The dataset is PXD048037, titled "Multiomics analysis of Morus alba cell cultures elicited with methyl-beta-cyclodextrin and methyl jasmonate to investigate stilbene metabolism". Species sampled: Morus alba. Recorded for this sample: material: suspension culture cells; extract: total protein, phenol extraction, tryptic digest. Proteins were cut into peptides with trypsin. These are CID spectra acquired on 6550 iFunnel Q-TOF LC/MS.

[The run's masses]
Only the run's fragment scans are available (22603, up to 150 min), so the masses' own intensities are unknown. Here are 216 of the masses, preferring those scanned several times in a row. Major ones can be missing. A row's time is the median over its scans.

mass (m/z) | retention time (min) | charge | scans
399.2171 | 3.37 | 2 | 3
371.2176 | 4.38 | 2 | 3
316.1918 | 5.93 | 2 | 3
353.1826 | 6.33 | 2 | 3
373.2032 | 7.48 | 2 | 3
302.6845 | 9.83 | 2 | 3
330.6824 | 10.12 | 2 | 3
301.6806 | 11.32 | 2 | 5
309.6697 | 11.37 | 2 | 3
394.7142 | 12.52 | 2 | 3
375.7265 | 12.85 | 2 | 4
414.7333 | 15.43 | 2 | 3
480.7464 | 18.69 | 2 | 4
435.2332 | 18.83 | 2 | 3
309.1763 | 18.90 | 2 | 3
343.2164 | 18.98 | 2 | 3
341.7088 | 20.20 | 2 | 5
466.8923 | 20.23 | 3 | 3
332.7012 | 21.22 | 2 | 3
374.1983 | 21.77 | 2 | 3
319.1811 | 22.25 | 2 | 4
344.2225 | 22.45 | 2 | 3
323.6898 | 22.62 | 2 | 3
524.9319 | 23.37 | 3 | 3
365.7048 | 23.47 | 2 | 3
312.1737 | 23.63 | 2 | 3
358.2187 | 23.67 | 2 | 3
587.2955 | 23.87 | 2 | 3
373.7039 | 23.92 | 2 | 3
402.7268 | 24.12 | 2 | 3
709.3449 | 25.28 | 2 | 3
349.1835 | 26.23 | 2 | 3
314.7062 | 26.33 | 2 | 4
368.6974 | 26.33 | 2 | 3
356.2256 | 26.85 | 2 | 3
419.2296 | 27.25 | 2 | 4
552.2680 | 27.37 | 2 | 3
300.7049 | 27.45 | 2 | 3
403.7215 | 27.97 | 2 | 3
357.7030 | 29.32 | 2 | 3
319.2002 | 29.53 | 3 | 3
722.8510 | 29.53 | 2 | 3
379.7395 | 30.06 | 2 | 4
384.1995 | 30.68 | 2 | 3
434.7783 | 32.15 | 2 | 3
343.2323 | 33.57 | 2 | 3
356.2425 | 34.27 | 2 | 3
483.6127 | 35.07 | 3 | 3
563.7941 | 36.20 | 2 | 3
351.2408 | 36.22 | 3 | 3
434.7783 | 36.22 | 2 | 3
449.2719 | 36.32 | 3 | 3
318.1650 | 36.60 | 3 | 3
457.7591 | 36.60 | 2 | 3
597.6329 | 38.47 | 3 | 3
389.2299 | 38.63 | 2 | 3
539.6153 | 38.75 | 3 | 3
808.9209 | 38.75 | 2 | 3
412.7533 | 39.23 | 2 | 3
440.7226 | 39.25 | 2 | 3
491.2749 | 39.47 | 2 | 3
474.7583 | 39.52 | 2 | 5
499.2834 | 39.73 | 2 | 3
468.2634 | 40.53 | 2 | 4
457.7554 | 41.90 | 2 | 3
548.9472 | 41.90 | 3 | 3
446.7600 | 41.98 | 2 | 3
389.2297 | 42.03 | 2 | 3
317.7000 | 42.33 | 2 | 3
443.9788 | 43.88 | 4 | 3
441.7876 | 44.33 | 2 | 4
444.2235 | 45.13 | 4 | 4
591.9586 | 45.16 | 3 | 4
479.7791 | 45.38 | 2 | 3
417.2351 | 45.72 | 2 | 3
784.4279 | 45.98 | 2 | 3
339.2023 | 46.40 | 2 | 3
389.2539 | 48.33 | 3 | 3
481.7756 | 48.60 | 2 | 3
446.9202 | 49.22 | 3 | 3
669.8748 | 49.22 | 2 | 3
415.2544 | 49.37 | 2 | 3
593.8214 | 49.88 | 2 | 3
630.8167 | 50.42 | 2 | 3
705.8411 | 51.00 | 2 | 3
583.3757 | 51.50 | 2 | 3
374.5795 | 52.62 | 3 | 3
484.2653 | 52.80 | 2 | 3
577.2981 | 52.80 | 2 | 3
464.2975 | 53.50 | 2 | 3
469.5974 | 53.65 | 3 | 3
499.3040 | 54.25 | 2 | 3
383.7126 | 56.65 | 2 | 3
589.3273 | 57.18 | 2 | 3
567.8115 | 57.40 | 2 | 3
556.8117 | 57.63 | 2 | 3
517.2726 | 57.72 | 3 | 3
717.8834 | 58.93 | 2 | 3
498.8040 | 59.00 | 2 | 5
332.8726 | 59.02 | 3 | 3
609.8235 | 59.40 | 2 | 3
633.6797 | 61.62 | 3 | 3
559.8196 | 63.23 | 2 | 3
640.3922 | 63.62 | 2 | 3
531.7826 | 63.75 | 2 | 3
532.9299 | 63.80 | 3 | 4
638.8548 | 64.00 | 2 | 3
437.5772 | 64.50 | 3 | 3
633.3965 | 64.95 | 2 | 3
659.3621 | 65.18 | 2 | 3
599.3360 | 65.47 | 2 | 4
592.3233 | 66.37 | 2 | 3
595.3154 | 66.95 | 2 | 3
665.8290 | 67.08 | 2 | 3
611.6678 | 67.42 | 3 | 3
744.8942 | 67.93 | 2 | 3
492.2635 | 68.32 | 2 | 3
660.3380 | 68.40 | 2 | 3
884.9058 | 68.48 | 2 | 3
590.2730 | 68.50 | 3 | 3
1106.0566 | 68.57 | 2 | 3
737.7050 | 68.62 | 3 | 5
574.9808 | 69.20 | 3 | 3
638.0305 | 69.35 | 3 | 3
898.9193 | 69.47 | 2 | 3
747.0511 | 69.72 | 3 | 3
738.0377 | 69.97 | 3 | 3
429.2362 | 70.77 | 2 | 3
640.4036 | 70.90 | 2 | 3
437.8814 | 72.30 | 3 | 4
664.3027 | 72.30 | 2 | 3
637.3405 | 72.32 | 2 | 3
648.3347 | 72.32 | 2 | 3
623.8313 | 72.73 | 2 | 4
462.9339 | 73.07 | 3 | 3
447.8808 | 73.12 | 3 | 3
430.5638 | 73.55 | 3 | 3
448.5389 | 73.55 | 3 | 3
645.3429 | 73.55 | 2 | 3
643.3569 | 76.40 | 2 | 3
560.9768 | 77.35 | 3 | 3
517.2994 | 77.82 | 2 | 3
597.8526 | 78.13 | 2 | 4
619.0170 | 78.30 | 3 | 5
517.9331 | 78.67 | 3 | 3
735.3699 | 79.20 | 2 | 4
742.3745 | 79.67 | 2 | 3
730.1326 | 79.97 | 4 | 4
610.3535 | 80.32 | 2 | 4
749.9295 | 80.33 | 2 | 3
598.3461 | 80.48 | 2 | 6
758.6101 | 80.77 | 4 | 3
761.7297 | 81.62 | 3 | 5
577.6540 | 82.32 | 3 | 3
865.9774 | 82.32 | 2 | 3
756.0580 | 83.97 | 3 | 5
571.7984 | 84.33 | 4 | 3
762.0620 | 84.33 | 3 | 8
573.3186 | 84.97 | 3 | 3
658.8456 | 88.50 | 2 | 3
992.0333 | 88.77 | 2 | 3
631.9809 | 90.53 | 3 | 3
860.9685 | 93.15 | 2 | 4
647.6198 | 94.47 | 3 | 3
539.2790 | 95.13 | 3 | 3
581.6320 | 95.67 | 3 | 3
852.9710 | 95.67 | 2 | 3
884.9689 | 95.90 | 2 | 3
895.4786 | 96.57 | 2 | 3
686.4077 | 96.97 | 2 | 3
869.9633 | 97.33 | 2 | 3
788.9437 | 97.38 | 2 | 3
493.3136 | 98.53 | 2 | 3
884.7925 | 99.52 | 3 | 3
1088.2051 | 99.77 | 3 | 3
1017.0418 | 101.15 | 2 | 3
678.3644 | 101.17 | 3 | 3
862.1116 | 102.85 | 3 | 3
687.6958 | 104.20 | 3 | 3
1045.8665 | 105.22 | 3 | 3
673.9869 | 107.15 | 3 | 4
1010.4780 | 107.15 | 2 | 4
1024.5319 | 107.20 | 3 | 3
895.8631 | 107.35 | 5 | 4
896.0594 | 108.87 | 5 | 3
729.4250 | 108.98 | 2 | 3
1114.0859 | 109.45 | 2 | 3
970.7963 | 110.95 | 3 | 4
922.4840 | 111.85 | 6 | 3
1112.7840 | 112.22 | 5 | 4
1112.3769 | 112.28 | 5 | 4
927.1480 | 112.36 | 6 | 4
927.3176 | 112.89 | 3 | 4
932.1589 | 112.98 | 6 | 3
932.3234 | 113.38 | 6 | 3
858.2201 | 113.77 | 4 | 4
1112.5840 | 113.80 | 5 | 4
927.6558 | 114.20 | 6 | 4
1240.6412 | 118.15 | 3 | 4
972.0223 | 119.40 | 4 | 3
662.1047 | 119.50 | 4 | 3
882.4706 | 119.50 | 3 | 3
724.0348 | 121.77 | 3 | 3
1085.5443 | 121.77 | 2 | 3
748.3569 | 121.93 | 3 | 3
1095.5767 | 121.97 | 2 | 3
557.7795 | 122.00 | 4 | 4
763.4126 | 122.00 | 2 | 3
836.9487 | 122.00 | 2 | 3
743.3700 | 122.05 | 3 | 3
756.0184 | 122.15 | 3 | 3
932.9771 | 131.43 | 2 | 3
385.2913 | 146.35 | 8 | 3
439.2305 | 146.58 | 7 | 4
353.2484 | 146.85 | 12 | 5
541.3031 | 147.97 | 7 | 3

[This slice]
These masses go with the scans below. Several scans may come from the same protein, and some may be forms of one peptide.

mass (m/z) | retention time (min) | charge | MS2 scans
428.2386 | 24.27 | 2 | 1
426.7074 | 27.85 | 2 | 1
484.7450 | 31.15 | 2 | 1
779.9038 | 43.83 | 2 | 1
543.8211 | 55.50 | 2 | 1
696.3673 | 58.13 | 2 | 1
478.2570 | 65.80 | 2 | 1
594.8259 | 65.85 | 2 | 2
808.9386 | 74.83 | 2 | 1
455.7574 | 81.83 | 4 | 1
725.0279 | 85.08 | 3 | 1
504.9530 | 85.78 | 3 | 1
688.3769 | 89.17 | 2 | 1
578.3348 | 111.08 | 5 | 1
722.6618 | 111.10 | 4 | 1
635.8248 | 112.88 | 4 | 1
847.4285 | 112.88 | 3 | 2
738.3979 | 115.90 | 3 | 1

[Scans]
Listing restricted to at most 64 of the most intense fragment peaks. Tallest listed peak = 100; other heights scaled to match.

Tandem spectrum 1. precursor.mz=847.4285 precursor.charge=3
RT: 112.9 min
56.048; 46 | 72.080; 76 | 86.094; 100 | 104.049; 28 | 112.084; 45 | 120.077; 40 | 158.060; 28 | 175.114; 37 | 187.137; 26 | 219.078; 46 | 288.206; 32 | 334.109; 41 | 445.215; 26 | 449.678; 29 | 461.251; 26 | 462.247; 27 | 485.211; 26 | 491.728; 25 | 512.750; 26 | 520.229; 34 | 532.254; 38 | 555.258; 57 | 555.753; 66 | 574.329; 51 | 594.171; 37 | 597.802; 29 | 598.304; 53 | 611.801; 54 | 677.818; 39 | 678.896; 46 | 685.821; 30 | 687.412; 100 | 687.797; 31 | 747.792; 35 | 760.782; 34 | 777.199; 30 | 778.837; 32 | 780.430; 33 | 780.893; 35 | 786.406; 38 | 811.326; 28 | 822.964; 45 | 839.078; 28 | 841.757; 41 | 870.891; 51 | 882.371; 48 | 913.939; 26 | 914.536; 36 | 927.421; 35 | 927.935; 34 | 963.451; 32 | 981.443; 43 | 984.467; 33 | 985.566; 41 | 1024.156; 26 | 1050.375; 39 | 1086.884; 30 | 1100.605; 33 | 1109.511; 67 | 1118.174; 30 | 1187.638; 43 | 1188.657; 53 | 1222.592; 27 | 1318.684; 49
Peak labels:
| m/z | ion |
|---|---|
| 461.251 | y(4) |
| 574.329 | y(5) |
| 687.412 | y(6) |
| 914.536 | y(8) |
| 985.566 | y(9) |
| 1100.605 | y(10) |
| 1187.638 | y(11) |
| 1318.684 | y(12) |
| 811.326 | b(7) |
| 882.371 | b(8) |
| 981.443 | b(9) |
| 1109.511 | b(11) |
| 555.258 | b(11) 2+ |
| 1222.592 | b(12) |
| 611.801 | b(12) 2+ |
| 870.891 | b(17) 2+ |
| 927.421 | b(18) 2+ |
| 963.451 | b(9)-H2O |
| 841.757 | prec-NH3 3+ |
| 219.078 | internal MS |
| 334.109 | internal MSD |
| 72.080 | Imm-V |
| 86.094 | Imm-L/I |
Matches:
* IDDHVAC(+57.02)AVAGIMSDANILINTAR - confident, 99%
Protein: Proteasome subunit alpha type (L484_017207, W9R3I6, Morus notabilis)

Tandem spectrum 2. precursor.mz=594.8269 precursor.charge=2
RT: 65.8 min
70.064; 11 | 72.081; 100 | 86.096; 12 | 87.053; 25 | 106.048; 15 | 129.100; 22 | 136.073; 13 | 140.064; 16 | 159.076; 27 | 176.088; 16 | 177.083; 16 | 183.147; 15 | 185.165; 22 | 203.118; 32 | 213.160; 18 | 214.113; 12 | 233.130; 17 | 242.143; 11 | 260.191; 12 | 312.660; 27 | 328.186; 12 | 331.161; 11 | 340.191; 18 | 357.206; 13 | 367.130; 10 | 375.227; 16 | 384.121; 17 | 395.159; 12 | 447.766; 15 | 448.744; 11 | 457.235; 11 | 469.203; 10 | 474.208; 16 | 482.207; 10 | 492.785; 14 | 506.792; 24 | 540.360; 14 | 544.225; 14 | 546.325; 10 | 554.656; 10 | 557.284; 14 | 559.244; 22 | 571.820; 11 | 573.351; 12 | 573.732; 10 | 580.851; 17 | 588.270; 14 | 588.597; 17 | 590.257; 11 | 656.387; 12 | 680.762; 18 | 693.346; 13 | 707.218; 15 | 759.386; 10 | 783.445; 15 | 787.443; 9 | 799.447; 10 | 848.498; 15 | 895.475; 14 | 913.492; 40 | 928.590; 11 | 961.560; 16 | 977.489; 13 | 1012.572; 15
Peak labels:
| m/z | ion |
|---|---|
| 106.048 | y(1) |
| 177.083 | y(2) |
| 213.160 | b(2) |
| 799.447 | b(8) |
| 913.492 | b(9) |
| 1012.572 | b(10) |
| 159.076 | y(2)-H2O |
| 895.475 | b(9)-H2O |
| 185.165 | a(2) |
| 72.081 | Imm-V |
| 86.096 | Imm-L/I |
| 87.053 | Imm-N |
Matches:
* VLLTLDGSNVAS - fairly confident, 90%
Protein: N-carbamoylputrescine amidase (L484_022327, W9QRK3, Morus notabilis)

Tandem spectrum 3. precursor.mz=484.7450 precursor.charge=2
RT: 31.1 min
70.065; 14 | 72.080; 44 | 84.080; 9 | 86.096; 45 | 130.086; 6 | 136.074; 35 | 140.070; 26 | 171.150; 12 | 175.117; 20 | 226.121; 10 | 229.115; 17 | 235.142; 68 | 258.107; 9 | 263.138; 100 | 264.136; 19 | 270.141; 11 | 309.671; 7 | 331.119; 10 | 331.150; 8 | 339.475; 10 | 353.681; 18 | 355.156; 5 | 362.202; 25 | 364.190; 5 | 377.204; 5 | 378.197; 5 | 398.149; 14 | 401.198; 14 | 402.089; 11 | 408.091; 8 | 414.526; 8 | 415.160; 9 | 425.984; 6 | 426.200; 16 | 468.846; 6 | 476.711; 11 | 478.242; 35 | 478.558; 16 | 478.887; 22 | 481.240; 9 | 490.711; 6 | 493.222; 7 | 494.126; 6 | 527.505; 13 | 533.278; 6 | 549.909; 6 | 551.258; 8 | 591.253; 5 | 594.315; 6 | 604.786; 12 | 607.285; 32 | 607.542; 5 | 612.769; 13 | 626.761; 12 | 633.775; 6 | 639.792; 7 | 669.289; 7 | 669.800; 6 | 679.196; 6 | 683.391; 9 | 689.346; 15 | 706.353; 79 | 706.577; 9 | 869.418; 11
Peak labels:
| m/z | ion |
|---|---|
| 175.117 | y(1) |
| 478.242 | y(4) |
| 607.285 | y(5) |
| 706.353 | y(6) |
| 353.681 | y(6) 2+ |
| 869.418 | y(7) |
| 263.138 | b(2) |
| 362.202 | b(3) |
| 235.142 | a(2) |
| 229.115 | internal VE |
| 72.080 | Imm-V |
| 136.074 | Imm-Y |
Matches:
* VYVETMAR - confident, 99%
Protein: Activator of 90 kDa heat shock protein ATPase-1-like protein (L484_028032, W9SFX3, Morus notabilis)

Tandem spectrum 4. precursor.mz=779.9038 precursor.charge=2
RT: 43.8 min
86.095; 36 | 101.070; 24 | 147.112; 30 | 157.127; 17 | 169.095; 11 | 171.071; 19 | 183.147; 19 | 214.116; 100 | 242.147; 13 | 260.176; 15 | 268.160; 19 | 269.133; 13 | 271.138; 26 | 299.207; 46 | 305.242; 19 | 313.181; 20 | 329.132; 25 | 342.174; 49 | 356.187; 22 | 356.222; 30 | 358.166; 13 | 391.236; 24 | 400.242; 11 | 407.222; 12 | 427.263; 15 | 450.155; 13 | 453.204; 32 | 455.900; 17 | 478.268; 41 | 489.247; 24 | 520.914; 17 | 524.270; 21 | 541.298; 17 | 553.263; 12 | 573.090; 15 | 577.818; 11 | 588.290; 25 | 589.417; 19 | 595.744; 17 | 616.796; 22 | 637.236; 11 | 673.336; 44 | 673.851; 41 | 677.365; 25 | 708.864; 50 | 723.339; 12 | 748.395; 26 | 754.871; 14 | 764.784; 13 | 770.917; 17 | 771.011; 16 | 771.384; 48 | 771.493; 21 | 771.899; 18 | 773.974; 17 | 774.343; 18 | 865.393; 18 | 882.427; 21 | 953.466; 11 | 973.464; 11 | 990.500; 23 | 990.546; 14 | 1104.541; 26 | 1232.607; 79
Peak labels:
| m/z | ion |
|---|---|
| 147.112 | y(1) |
| 391.236 | y(3) |
| 478.268 | y(4) |
| 677.365 | y(6) |
| 748.395 | y(7) |
| 990.500 | y(9) |
| 1104.541 | y(10) |
| 588.290 | y(11) 2+ |
| 1232.607 | y(12) |
| 616.796 | y(12) 2+ |
| 673.336 | y(13) 2+ |
| 708.864 | y(14) 2+ |
| 214.116 | b(3) |
| 882.427 | b(10) |
| 953.466 | b(11) |
| 973.464 | y(9)-NH3 |
| 771.384 | prec-NH3 2+ |
| 242.147 | internal AIG |
| 271.138 | internal QAA |
| 86.095 | Imm-L/I |
| 101.070 | Imm-Q |
Matches:
* AAAIGANNQAAQSMLK - confident, 99%
Protein: Proteasome subunit alpha type (L484_017207, W9R3I6, Morus notabilis)

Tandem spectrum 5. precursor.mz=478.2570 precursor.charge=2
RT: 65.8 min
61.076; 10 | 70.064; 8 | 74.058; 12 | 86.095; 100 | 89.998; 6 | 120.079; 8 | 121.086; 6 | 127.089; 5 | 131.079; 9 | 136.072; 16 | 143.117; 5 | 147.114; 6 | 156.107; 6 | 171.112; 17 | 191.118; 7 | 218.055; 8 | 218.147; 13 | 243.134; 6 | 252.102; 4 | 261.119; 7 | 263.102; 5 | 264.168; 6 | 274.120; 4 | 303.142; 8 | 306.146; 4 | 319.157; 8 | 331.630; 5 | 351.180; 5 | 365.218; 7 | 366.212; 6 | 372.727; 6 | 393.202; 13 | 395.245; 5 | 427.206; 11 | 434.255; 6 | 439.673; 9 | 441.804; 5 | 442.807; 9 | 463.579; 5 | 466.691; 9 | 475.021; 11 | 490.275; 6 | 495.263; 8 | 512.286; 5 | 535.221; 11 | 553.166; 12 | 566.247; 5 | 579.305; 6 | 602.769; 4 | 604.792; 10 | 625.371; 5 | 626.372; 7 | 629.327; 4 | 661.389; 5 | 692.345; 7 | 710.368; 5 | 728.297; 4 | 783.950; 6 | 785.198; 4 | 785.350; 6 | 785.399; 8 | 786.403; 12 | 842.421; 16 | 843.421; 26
Peak labels:
| m/z | ion |
|---|---|
| 147.114 | y(1) |
| 218.147 | y(2) |
| 365.218 | y(3) |
| 512.286 | y(4) |
| 625.371 | y(5) |
| 785.399 | y(6) |
| 393.202 | y(6) 2+ |
| 842.421 | y(7) |
| 171.112 | b(2) |
| 495.263 | y(4)-NH3 |
| 143.117 | a(2) |
| 86.095 | Imm-L/I |
| 120.079 | Imm-F |
Matches:
* IGC(+57.02)LFFAK - confident, 99%
Protein: 3'(2'),5'-bisphosphate nucleotidase (L484_020691, W9QUB9, Morus notabilis)

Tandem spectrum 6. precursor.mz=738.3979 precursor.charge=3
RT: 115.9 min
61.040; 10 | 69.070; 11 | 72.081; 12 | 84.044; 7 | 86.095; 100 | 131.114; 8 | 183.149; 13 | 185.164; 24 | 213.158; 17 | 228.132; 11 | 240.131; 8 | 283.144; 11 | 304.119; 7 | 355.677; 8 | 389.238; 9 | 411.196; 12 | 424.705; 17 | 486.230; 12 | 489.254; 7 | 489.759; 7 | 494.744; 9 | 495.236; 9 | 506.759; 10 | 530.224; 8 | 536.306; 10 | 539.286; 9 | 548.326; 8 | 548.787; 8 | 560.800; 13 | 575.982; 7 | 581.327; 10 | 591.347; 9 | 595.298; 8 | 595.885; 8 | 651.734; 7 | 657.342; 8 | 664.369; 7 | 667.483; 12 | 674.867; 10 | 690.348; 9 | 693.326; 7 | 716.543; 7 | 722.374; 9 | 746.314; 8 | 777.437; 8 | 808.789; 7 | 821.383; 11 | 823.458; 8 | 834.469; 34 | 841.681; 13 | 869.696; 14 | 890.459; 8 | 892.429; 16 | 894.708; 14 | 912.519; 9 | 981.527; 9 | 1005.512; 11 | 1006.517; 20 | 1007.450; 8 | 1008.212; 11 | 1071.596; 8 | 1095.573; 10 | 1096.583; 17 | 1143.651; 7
Peak labels:
| m/z | ion |
|---|---|
| 389.238 | y(3) |
| 536.306 | y(4) |
| 664.369 | y(5) |
| 777.437 | y(6) |
| 834.469 | y(7) |
| 981.527 | y(8) |
| 1095.573 | y(9) |
| 693.326 | b(7) |
| 821.383 | b(8) |
| 411.196 | b(8) 2+ |
| 892.429 | b(9) |
| 1005.512 | b(10) |
| 690.348 | b(13) 2+ |
| 539.286 | y(9)-H2O 2+ |
| 494.744 | b(10)-NH3 2+ |
| 72.081 | Imm-V |
| 84.044 | Imm-E-H2O |
| 86.095 | Imm-L/I |
Matches:
* GDGVHLNQALINFGLQFLEK - confident, 99%
Protein: serine--tRNA ligase (L484_001167, W9RWJ2, Morus notabilis)

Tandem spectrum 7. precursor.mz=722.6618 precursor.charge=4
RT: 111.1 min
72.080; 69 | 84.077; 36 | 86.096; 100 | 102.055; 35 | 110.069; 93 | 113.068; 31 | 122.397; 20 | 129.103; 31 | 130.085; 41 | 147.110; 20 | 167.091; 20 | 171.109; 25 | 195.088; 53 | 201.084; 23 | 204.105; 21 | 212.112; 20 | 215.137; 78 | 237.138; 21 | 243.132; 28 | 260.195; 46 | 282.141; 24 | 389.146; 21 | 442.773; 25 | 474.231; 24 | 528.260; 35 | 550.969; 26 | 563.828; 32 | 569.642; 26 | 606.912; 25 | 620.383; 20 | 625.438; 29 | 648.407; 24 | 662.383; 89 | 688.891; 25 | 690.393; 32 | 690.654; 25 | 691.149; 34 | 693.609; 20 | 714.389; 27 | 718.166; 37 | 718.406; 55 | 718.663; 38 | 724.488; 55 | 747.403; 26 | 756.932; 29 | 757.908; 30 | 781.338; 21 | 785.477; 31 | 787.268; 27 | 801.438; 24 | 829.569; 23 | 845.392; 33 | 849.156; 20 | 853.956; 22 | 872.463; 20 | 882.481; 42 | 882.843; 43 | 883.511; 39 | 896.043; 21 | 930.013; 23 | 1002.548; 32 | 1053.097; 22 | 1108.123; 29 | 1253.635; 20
Peak labels:
| m/z | ion |
|---|---|
| 147.110 | y(1) |
| 260.195 | y(2) |
| 648.407 | y(5) |
| 785.477 | y(6) |
| 442.773 | y(7) 2+ |
| 563.828 | y(9) 2+ |
| 756.932 | y(13) 2+ |
| 853.956 | y(15) 2+ |
| 569.642 | y(15) 3+ |
| 690.393 | y(25) 4+ |
| 243.132 | b(2) |
| 1002.548 | b(19) 2+ |
| 747.403 | b(21) 3+ |
| 129.103 | y(1)-H2O |
| 130.085 | y(1)-NH3 |
| 528.260 | b(5)-H2O |
| 872.463 | b(17)-H2O 2+ |
| 102.055 | a(1) |
| 215.137 | a(2) |
| 718.166 | prec-H2O 4+ |
| 718.406 | prec-NH3 4+ |
| 167.091 | internal GH-CO |
| 195.088 | internal GH |
| 72.080 | Imm-V |
| 86.096 | Imm-L/I |
| 110.069 | Imm-H |
| 718.663 | prec-NH3 4+ isotope |
Matches:
* EITTTKPLALLGHGITDIEVHFLQIK - fairly confident, 90%
Protein: Chalcone-flavonone isomerase family protein (CHI3, A0A0M4KLL4, Morus alba)

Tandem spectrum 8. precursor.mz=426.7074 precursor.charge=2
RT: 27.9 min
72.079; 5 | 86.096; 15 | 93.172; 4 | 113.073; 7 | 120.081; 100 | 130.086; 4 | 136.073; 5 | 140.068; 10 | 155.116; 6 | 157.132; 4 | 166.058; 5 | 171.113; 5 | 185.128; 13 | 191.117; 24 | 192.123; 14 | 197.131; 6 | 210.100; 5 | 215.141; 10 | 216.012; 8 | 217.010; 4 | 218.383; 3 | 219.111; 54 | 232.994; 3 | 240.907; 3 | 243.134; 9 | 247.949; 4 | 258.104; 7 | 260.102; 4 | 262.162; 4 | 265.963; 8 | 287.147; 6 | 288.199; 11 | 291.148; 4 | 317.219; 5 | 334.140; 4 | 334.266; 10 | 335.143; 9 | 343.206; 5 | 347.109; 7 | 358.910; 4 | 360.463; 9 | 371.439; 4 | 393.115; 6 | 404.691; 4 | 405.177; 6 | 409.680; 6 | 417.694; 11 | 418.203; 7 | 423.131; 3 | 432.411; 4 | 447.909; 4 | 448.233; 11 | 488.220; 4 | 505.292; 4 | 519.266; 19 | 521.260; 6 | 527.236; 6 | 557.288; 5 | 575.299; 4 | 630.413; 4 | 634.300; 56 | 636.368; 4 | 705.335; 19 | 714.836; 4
Peak labels:
| m/z | ion |
|---|---|
| 288.199 | y(2) |
| 448.233 | y(3) |
| 519.266 | y(4) |
| 634.300 | y(5) |
| 705.335 | y(6) |
| 219.111 | b(2) |
| 334.140 | b(3) |
| 405.177 | b(4) |
| 191.117 | a(2) |
| 417.694 | prec-H2O 2+ |
| 86.096 | Imm-L/I |
| 120.081 | Imm-F |
Matches:
* FADAC(+57.02)LR - confident, 98%
Protein: Malate dehydrogenase (L484_016089, W9RYI8, Morus notabilis)

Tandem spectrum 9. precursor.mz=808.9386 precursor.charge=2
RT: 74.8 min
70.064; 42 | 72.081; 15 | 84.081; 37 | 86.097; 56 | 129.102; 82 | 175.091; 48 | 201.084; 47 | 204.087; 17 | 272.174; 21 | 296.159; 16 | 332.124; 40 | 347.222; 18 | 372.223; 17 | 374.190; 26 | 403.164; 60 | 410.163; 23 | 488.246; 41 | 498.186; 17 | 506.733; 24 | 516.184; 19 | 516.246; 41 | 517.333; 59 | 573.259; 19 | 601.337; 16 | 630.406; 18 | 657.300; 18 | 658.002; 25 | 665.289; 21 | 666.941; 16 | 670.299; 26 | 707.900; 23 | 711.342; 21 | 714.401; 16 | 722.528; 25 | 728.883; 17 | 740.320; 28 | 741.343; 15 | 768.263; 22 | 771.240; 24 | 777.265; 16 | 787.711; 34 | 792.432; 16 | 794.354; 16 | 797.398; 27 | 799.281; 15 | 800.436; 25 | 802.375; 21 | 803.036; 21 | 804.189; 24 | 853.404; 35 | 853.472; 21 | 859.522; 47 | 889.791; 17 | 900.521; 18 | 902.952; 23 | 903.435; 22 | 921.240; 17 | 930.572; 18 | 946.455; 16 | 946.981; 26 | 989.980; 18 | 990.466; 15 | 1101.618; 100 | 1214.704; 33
Peak labels:
| m/z | ion |
|---|---|
| 347.222 | y(3) |
| 517.333 | y(5) |
| 630.406 | y(6) |
| 859.522 | y(9) |
| 930.572 | y(10) |
| 1101.618 | y(12) |
| 1214.704 | y(13) |
| 707.900 | y(15) 2+ |
| 332.124 | b(3) |
| 403.164 | b(4) |
| 516.246 | b(5) |
| 573.259 | b(6) |
| 129.102 | y(1)-H2O |
| 670.299 | b(7)-NH3 |
| 175.091 | a(2) |
| 800.436 | prec-NH3 2+ |
| 84.081 | Imm-K-NH3 |
| 86.097 | Imm-L/I |
Matches:
* AMEAIGNAGTAIGILSK - confident, 99%
Protein: Proteasome subunit alpha type (L484_017207, W9R3I6, Morus notabilis)

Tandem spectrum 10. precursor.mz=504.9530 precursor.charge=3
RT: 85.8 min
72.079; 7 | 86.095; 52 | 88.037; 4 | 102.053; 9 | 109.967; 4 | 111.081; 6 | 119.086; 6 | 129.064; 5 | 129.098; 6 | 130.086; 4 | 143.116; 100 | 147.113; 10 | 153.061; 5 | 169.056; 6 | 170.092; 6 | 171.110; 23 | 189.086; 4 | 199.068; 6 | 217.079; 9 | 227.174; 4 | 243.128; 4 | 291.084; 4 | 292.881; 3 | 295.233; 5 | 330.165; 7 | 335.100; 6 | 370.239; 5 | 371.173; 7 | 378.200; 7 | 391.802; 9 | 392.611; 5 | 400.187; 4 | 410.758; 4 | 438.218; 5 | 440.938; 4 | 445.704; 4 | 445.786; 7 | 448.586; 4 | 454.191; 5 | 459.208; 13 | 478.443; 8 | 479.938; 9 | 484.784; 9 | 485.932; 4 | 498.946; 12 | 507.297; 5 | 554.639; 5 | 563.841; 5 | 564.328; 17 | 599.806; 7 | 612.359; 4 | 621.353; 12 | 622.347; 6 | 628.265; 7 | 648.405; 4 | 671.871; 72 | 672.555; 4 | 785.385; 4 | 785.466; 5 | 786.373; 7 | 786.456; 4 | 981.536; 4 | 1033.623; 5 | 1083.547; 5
Against scan 7, the neutral mass is about 1374.78 Da lighter. Shared peaks include scan 7's y(1), y(5), y(6) and y(9) 2+.
Peak labels:
| m/z | ion |
|---|---|
| 147.113 | y(1) |
| 648.405 | y(5) |
| 785.466 | y(6) |
| 507.297 | y(8) 2+ |
| 563.841 | y(9) 2+ |
| 621.353 | y(10) 2+ |
| 671.871 | y(11) 2+ |
| 171.110 | b(2) |
| 130.086 | y(1)-NH3 |
| 143.116 | a(2) |
| 498.946 | prec-H2O 3+ |
| 330.165 | internal ITD |
| 459.208 | internal TDIE |
| 72.079 | Imm-V |
| 86.095 | Imm-L/I |
Matches:
* GITDIEVHFLQIK - confident, 99%
Protein: Chalcone-flavonone isomerase family protein (CHI3, A0A0M4KLL4, Morus alba)

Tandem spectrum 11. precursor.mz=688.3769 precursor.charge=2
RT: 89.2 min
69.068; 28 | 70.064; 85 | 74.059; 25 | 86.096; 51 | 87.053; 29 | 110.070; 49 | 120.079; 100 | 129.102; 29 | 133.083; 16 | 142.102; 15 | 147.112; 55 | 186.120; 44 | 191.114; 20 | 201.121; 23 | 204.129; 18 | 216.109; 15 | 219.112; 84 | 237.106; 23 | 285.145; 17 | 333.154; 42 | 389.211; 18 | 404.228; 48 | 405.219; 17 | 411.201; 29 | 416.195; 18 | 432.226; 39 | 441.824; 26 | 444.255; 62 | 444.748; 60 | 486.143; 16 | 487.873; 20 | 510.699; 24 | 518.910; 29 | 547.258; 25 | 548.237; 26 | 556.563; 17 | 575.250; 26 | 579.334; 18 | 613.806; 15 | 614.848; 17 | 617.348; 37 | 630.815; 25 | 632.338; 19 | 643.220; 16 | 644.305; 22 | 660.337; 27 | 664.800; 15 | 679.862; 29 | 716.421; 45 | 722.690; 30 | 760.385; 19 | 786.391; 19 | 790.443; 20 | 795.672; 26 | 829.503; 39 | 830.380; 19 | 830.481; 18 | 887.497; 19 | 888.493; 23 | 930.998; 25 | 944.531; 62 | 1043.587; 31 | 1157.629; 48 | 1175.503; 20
Peak labels:
| m/z | ion |
|---|---|
| 147.112 | y(1) |
| 617.348 | y(5) |
| 716.421 | y(6) |
| 829.503 | y(7) |
| 944.531 | y(8) |
| 1043.587 | y(9) |
| 1157.629 | y(10) |
| 579.334 | y(10) 2+ |
| 614.848 | y(11) 2+ |
| 219.112 | b(2) |
| 333.154 | b(3) |
| 432.226 | b(4) |
| 547.258 | b(5) |
| 660.337 | b(6) |
| 129.102 | y(1)-H2O |
| 404.228 | a(4) |
| 632.338 | a(6) |
| 679.862 | prec-NH3 2+ |
| 86.096 | Imm-L/I |
| 120.079 | Imm-F |
Matches:
* FANVDIVDEIIK - confident, 99%
Protein: serine--tRNA ligase (L484_001167, W9RWJ2, Morus notabilis)

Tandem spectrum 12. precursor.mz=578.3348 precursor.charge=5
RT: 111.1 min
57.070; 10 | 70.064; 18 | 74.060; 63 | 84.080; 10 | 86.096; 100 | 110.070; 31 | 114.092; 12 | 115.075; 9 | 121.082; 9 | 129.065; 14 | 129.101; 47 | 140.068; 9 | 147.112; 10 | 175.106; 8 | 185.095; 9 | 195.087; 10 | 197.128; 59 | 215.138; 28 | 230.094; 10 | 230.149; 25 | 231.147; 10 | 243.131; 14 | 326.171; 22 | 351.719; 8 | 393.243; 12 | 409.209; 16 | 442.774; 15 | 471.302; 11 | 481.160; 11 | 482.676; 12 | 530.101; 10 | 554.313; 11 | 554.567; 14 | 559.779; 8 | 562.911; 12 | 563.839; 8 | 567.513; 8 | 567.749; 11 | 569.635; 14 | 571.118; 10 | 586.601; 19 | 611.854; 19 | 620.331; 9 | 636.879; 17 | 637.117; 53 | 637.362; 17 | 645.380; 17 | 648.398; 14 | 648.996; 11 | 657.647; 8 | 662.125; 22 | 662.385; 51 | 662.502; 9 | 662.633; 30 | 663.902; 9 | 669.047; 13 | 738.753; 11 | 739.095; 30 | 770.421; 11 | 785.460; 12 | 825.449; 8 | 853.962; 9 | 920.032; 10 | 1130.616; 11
Same neutral mass as scan 7, in a different charge state and at about the same time. Shared peaks include that scan's b(2), y(1), y(5), y(6), y(7) 2+, y(9) 2+, y(15) 2+ and y(15) 3+.
Peak labels:
| m/z | ion |
|---|---|
| 147.112 | y(1) |
| 74.060 | y(1) 2+ |
| 648.398 | y(5) |
| 785.460 | y(6) |
| 393.243 | y(6) 2+ |
| 442.774 | y(7) 2+ |
| 563.839 | y(9) 2+ |
| 825.449 | y(14) 2+ |
| 853.962 | y(15) 2+ |
| 569.635 | y(15) 3+ |
| 738.753 | y(20) 3+ |
| 243.131 | b(2) |
| 129.101 | y(1)-H2O |
| 326.171 | b(3)-H2O |
| 215.138 | a(2) |
| 70.064 | Imm-P |
| 84.080 | Imm-K-NH3 |
| 86.096 | Imm-L/I |
| 110.070 | Imm-H |
Matches:
* EITTTKPLALLGHGITDIEVHFLQIK - fairly confident, 90%
Protein: Chalcone-flavonone isomerase family protein (CHI3, A0A0M4KLL4, Morus alba)

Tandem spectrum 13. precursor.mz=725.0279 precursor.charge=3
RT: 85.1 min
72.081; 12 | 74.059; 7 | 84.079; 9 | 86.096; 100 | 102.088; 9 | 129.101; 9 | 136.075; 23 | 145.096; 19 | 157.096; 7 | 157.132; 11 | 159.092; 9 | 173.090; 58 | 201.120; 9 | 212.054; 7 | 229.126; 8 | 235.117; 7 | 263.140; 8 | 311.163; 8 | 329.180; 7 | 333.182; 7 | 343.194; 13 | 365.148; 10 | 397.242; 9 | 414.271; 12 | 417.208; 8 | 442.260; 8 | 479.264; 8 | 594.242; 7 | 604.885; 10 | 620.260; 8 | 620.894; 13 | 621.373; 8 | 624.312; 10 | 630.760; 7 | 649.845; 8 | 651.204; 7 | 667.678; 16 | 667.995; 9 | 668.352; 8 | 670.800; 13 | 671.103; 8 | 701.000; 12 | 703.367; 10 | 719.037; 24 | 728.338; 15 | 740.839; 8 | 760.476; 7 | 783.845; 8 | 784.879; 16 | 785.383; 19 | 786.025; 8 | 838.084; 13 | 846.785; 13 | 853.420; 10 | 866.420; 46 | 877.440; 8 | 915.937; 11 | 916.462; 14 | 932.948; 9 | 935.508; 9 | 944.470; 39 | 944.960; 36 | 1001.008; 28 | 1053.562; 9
Peak labels:
| m/z | ion |
|---|---|
| 74.059 | y(1) 2+ |
| 333.182 | y(2) |
| 703.367 | y(5) |
| 728.338 | y(12) 2+ |
| 784.879 | y(13) 2+ |
| 866.420 | y(14) 2+ |
| 915.937 | y(15) 2+ |
| 944.470 | y(16) 2+ |
| 1001.008 | y(17) 2+ |
| 173.090 | b(2) |
| 343.194 | b(4) |
| 442.260 | b(5) |
| 129.101 | y(1)-H2O |
| 145.096 | a(2) |
| 719.037 | prec-H2O 3+ |
| 157.096 | internal GV |
| 72.081 | Imm-V |
| 84.079 | Imm-K-NH3 |
| 86.096 | Imm-L/I |
| 136.075 | Imm-Y |
| 159.092 | Imm-W |
| 785.383 | y(13) 2+ isotope |
Matches:
* TAIGVYLDSEAVNHLEQWK - fairly confident, 90%
Protein: Chalcone-flavonone isomerase family protein (CHI3, A0A0M4KLL4, Morus alba)

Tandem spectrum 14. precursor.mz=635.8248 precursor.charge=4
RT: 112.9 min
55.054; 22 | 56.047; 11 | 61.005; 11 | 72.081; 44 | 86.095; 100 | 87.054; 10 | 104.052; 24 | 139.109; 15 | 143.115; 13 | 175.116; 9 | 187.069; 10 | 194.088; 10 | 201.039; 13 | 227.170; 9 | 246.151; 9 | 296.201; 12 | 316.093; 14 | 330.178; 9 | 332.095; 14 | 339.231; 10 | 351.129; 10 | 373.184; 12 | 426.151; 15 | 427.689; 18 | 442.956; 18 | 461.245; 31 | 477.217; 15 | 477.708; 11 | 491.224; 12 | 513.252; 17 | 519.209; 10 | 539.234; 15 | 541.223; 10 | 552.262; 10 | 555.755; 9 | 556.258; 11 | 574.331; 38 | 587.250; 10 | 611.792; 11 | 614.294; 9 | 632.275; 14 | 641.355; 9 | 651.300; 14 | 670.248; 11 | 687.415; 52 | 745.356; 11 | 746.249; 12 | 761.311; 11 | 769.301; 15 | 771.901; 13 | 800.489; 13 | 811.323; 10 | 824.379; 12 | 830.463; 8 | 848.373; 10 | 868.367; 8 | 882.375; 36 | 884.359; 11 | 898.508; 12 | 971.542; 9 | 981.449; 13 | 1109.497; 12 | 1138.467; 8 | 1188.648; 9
Same neutral mass as scan 1, at another charge and at about the same time. Shared peaks include scan 1's b(7), b(8), b(9), b(11), b(12) 2+, y(4), y(5) and y(6).
Peak labels:
| m/z | ion |
|---|---|
| 175.116 | y(1) |
| 246.151 | y(2) |
| 461.245 | y(4) |
| 574.331 | y(5) |
| 687.415 | y(6) |
| 800.489 | y(7) |
| 651.300 | b(6) |
| 811.323 | b(7) |
| 882.375 | b(8) |
| 981.449 | b(9) |
| 491.224 | b(9) 2+ |
| 1109.497 | b(11) |
| 611.792 | b(12) 2+ |
| 330.178 | y(3)-NH3 |
| 771.901 | y(15)-NH3 2+ |
| 187.069 | internal DA |
| 72.081 | Imm-V |
| 86.095 | Imm-L/I |
| 87.054 | Imm-N |
| 104.052 | Imm-M |
Matches:
* IDDHVAC(+57.02)AVAGIMSDANILINTAR - fairly confident, 90%
Protein: Proteasome subunit alpha type (L484_017207, W9R3I6, Morus notabilis)

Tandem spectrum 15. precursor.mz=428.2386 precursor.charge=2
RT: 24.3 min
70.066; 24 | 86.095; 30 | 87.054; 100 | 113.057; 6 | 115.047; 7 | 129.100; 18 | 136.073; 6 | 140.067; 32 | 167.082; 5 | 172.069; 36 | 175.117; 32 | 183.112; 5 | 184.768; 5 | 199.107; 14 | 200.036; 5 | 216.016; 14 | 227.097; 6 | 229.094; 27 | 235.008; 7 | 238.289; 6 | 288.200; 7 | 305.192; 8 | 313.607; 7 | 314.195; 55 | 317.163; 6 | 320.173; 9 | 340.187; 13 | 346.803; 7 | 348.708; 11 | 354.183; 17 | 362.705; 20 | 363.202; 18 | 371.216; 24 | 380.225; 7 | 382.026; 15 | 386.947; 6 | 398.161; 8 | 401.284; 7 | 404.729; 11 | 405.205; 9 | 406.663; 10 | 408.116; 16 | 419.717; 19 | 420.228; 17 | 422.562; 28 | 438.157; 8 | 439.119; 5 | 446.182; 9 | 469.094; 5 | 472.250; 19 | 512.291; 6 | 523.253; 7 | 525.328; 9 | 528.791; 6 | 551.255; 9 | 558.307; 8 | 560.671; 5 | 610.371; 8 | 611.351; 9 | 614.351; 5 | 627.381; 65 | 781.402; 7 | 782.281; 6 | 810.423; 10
Peak labels:
| m/z | ion |
|---|---|
| 175.117 | y(1) |
| 288.200 | y(2) |
| 401.284 | y(3) |
| 627.381 | y(5) |
| 314.195 | y(5) 2+ |
| 371.216 | y(6) 2+ |
| 229.094 | b(3) |
| 305.192 | y(5)-H2O 2+ |
| 362.705 | y(6)-NH3 2+ |
| 438.157 | b(5)-NH3 |
| 551.255 | b(6)-NH3 |
| 87.054 | a(2) |
| 419.717 | prec-NH3 2+ |
| 340.187 | internal PEI |
| 70.066 | Imm-P |
| 86.095 | Imm-L/I |
Matches:
* GGNPEIIR - fairly confident, 95%
Protein: serine--tRNA ligase (L484_001167, W9RWJ2, Morus notabilis)

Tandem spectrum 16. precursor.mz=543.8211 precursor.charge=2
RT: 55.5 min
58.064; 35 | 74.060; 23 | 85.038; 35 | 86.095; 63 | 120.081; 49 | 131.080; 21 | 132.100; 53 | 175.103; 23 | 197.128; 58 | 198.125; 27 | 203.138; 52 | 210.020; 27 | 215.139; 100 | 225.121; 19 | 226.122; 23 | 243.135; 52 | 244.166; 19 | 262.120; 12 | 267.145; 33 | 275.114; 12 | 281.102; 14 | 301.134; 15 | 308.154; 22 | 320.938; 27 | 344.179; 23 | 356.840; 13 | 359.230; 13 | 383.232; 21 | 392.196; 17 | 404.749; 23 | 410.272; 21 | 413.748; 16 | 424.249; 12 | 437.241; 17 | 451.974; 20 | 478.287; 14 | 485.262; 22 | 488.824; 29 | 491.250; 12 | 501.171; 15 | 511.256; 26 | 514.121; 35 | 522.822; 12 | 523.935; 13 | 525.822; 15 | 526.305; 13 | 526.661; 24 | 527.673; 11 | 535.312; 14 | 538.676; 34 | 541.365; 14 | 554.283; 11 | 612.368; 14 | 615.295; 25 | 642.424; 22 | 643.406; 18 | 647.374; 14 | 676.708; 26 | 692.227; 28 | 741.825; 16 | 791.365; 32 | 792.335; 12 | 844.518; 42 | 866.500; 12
Peak labels:
| m/z | ion |
|---|---|
| 132.100 | y(1) |
| 203.138 | y(2) |
| 541.365 | y(5) |
| 642.424 | y(6) |
| 844.518 | y(8) |
| 243.135 | b(2) |
| 344.179 | b(3) |
| 413.748 | y(8)-H2O 2+ |
| 225.121 | b(2)-H2O |
| 866.500 | b(8)-H2O |
| 215.139 | a(2) |
| 535.312 | prec-NH3 2+ |
| 410.272 | internal KPLA |
| 74.060 | Imm-T |
| 86.095 | Imm-L/I |
Matches:
* EITTTKPLAL - confident, 99%
Protein: Chalcone-flavonone isomerase family protein (CHI3, A0A0M4KLL4, Morus alba)

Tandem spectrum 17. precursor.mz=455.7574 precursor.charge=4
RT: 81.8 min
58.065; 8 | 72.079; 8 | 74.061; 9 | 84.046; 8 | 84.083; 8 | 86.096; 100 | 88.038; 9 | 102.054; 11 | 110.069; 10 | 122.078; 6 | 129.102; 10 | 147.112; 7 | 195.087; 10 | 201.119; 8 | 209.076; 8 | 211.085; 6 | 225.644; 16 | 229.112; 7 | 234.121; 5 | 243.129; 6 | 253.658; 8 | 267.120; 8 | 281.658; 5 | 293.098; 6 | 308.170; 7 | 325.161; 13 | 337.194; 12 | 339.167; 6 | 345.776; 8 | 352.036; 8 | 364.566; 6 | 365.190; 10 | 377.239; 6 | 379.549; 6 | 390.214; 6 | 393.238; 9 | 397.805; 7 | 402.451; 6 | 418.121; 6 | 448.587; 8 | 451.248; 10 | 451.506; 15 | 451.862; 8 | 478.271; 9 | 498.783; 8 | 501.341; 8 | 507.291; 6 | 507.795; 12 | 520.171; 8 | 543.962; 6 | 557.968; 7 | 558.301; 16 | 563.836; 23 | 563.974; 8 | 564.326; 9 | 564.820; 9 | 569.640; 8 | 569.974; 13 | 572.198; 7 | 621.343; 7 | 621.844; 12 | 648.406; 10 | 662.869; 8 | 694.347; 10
Compared with scan 10, this peptide measures about 307.16 Da heavier. Shared peaks include that scan's y(1), y(5), y(8) 2+, y(9) 2+ and y(10) 2+. Moved by the same mass: scan 10's b(2) to 478.271 (b(5) here).
Peak labels:
| m/z | ion |
|---|---|
| 147.112 | y(1) |
| 74.061 | y(1) 2+ |
| 501.341 | y(4) |
| 648.406 | y(5) |
| 393.238 | y(6) 2+ |
| 507.291 | y(8) 2+ |
| 563.836 | y(9) 2+ |
| 621.343 | y(10) 2+ |
| 569.640 | y(15) 3+ |
| 308.170 | b(3) |
| 365.190 | b(4) |
| 478.271 | b(5) |
| 694.347 | b(7) |
| 129.102 | y(1)-H2O |
| 498.783 | y(8)-NH3 2+ |
| 662.869 | y(11)-H2O 2+ |
| 337.194 | a(4) |
| 451.248 | prec-H2O 4+ |
| 451.506 | prec-NH3 4+ |
| 195.087 | internal GH |
| 72.079 | Imm-V |
| 86.096 | Imm-L/I |
| 88.038 | Imm-D |
| 102.054 | Imm-E |
| 110.069 | Imm-H |
| 569.974 | y(15) 3+ isotope |
Matches:
* LGHGITDIEVHFLQIK - confident, 99%
Protein: Chalcone-flavonone isomerase family protein (CHI3, A0A0M4KLL4, Morus alba)

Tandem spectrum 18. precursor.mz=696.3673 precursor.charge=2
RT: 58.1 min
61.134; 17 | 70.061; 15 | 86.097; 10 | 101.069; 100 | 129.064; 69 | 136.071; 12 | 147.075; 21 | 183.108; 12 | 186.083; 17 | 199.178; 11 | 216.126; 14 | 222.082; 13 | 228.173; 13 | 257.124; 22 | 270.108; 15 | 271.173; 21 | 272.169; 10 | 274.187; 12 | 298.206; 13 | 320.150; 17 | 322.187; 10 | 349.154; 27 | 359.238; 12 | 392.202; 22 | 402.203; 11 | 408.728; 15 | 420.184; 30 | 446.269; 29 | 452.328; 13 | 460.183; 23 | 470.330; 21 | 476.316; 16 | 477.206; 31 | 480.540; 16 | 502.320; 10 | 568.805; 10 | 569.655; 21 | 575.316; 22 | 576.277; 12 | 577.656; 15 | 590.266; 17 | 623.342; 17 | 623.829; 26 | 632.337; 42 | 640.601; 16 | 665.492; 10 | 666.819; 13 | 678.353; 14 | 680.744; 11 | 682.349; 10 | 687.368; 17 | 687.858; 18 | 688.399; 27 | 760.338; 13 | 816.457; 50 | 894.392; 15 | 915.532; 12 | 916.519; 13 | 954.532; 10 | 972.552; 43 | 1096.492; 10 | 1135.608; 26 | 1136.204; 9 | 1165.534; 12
Peak labels:
| m/z | ion |
|---|---|
| 359.238 | y(3) |
| 446.269 | y(4) |
| 575.316 | y(5) |
| 688.399 | y(6) |
| 816.457 | y(7) |
| 408.728 | y(7) 2+ |
| 915.532 | y(8) |
| 972.552 | y(9) |
| 1135.608 | y(10) |
| 632.337 | y(11) 2+ |
| 129.064 | b(2) |
| 257.124 | b(3) |
| 420.184 | b(4) |
| 477.206 | b(5) |
| 576.277 | b(6) |
| 271.173 | y(2)-NH3 |
| 954.532 | y(9)-H2O |
| 623.342 | y(11)-H2O 2+ |
| 623.829 | y(11)-NH3 2+ |
| 460.183 | b(5)-NH3 |
| 687.368 | prec-H2O 2+ |
| 687.858 | prec-NH3 2+ |
| 86.097 | Imm-L/I |
Matches:
* GAQYGVQIESALR - confident, 99%
Protein: Chalcone-flavonone isomerase family protein (CHI3, A0A0M4KLL4, Morus alba)

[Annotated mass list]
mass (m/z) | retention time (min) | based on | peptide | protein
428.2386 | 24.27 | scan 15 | GGNPEIIR | serine--tRNA ligase (W9RWJ2)
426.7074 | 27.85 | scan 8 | FADAC(+57.02)LR | Malate dehydrogenase (W9RYI8)
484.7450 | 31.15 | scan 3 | VYVETMAR | Activator of 90 kDa heat shock protein ATPase-1-like protein (W9SFX3)
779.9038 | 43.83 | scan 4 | AAAIGANNQAAQSMLK | Proteasome subunit alpha type (W9R3I6)
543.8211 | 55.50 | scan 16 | EITTTKPLAL | CHI3
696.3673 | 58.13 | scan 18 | GAQYGVQIESALR | CHI3
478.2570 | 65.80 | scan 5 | IGC(+57.02)LFFAK | 3'(2'),5'-bisphosphate nucleotidase (W9QUB9)
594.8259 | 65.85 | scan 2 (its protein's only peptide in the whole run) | VLLTLDGSNVAS | N-carbamoylputrescine amidase (W9QRK3) (rests on one peptide)
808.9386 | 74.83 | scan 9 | AMEAIGNAGTAIGILSK | Proteasome subunit alpha type (W9R3I6)
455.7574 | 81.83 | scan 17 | LGHGITDIEVHFLQIK | CHI3
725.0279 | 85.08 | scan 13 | TAIGVYLDSEAVNHLEQWK | CHI3
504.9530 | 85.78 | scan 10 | GITDIEVHFLQIK | CHI3
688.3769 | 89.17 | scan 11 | FANVDIVDEIIK | serine--tRNA ligase (W9RWJ2)
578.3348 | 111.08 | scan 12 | EITTTKPLALLGHGITDIEVHFLQIK | CHI3
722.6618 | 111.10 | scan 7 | EITTTKPLALLGHGITDIEVHFLQIK | CHI3
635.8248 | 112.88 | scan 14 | IDDHVAC(+57.02)AVAGIMSDANILINTAR | Proteasome subunit alpha type (W9R3I6)
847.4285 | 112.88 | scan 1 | IDDHVAC(+57.02)AVAGIMSDANILINTAR | Proteasome subunit alpha type (W9R3I6)
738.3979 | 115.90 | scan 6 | GDGVHLNQALINFGLQFLEK | serine--tRNA ligase (W9RWJ2)

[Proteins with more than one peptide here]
- Scans 1, 4, 9 and 14: 3 peptides of Proteasome subunit alpha type (L484_017207, W9R3I6, Morus notabilis). These scans cover residues 24-40, 68-91 and 161-176 of its 250 residues.
- Scans 6, 11 and 15: 3 peptides of serine--tRNA ligase (L484_001167, W9RWJ2, Morus notabilis). These scans cover residues 12-19, 26-37 and 171-190 of its 447 residues.
- Scans 7, 10, 12, 13, 16, 17 and 18: 6 peptides of Chalcone-flavonone isomerase family protein (CHI3, A0A0M4KLL4, Morus alba). These scans cover residues 16-41, 43-61 and 97-109 of its 208 residues.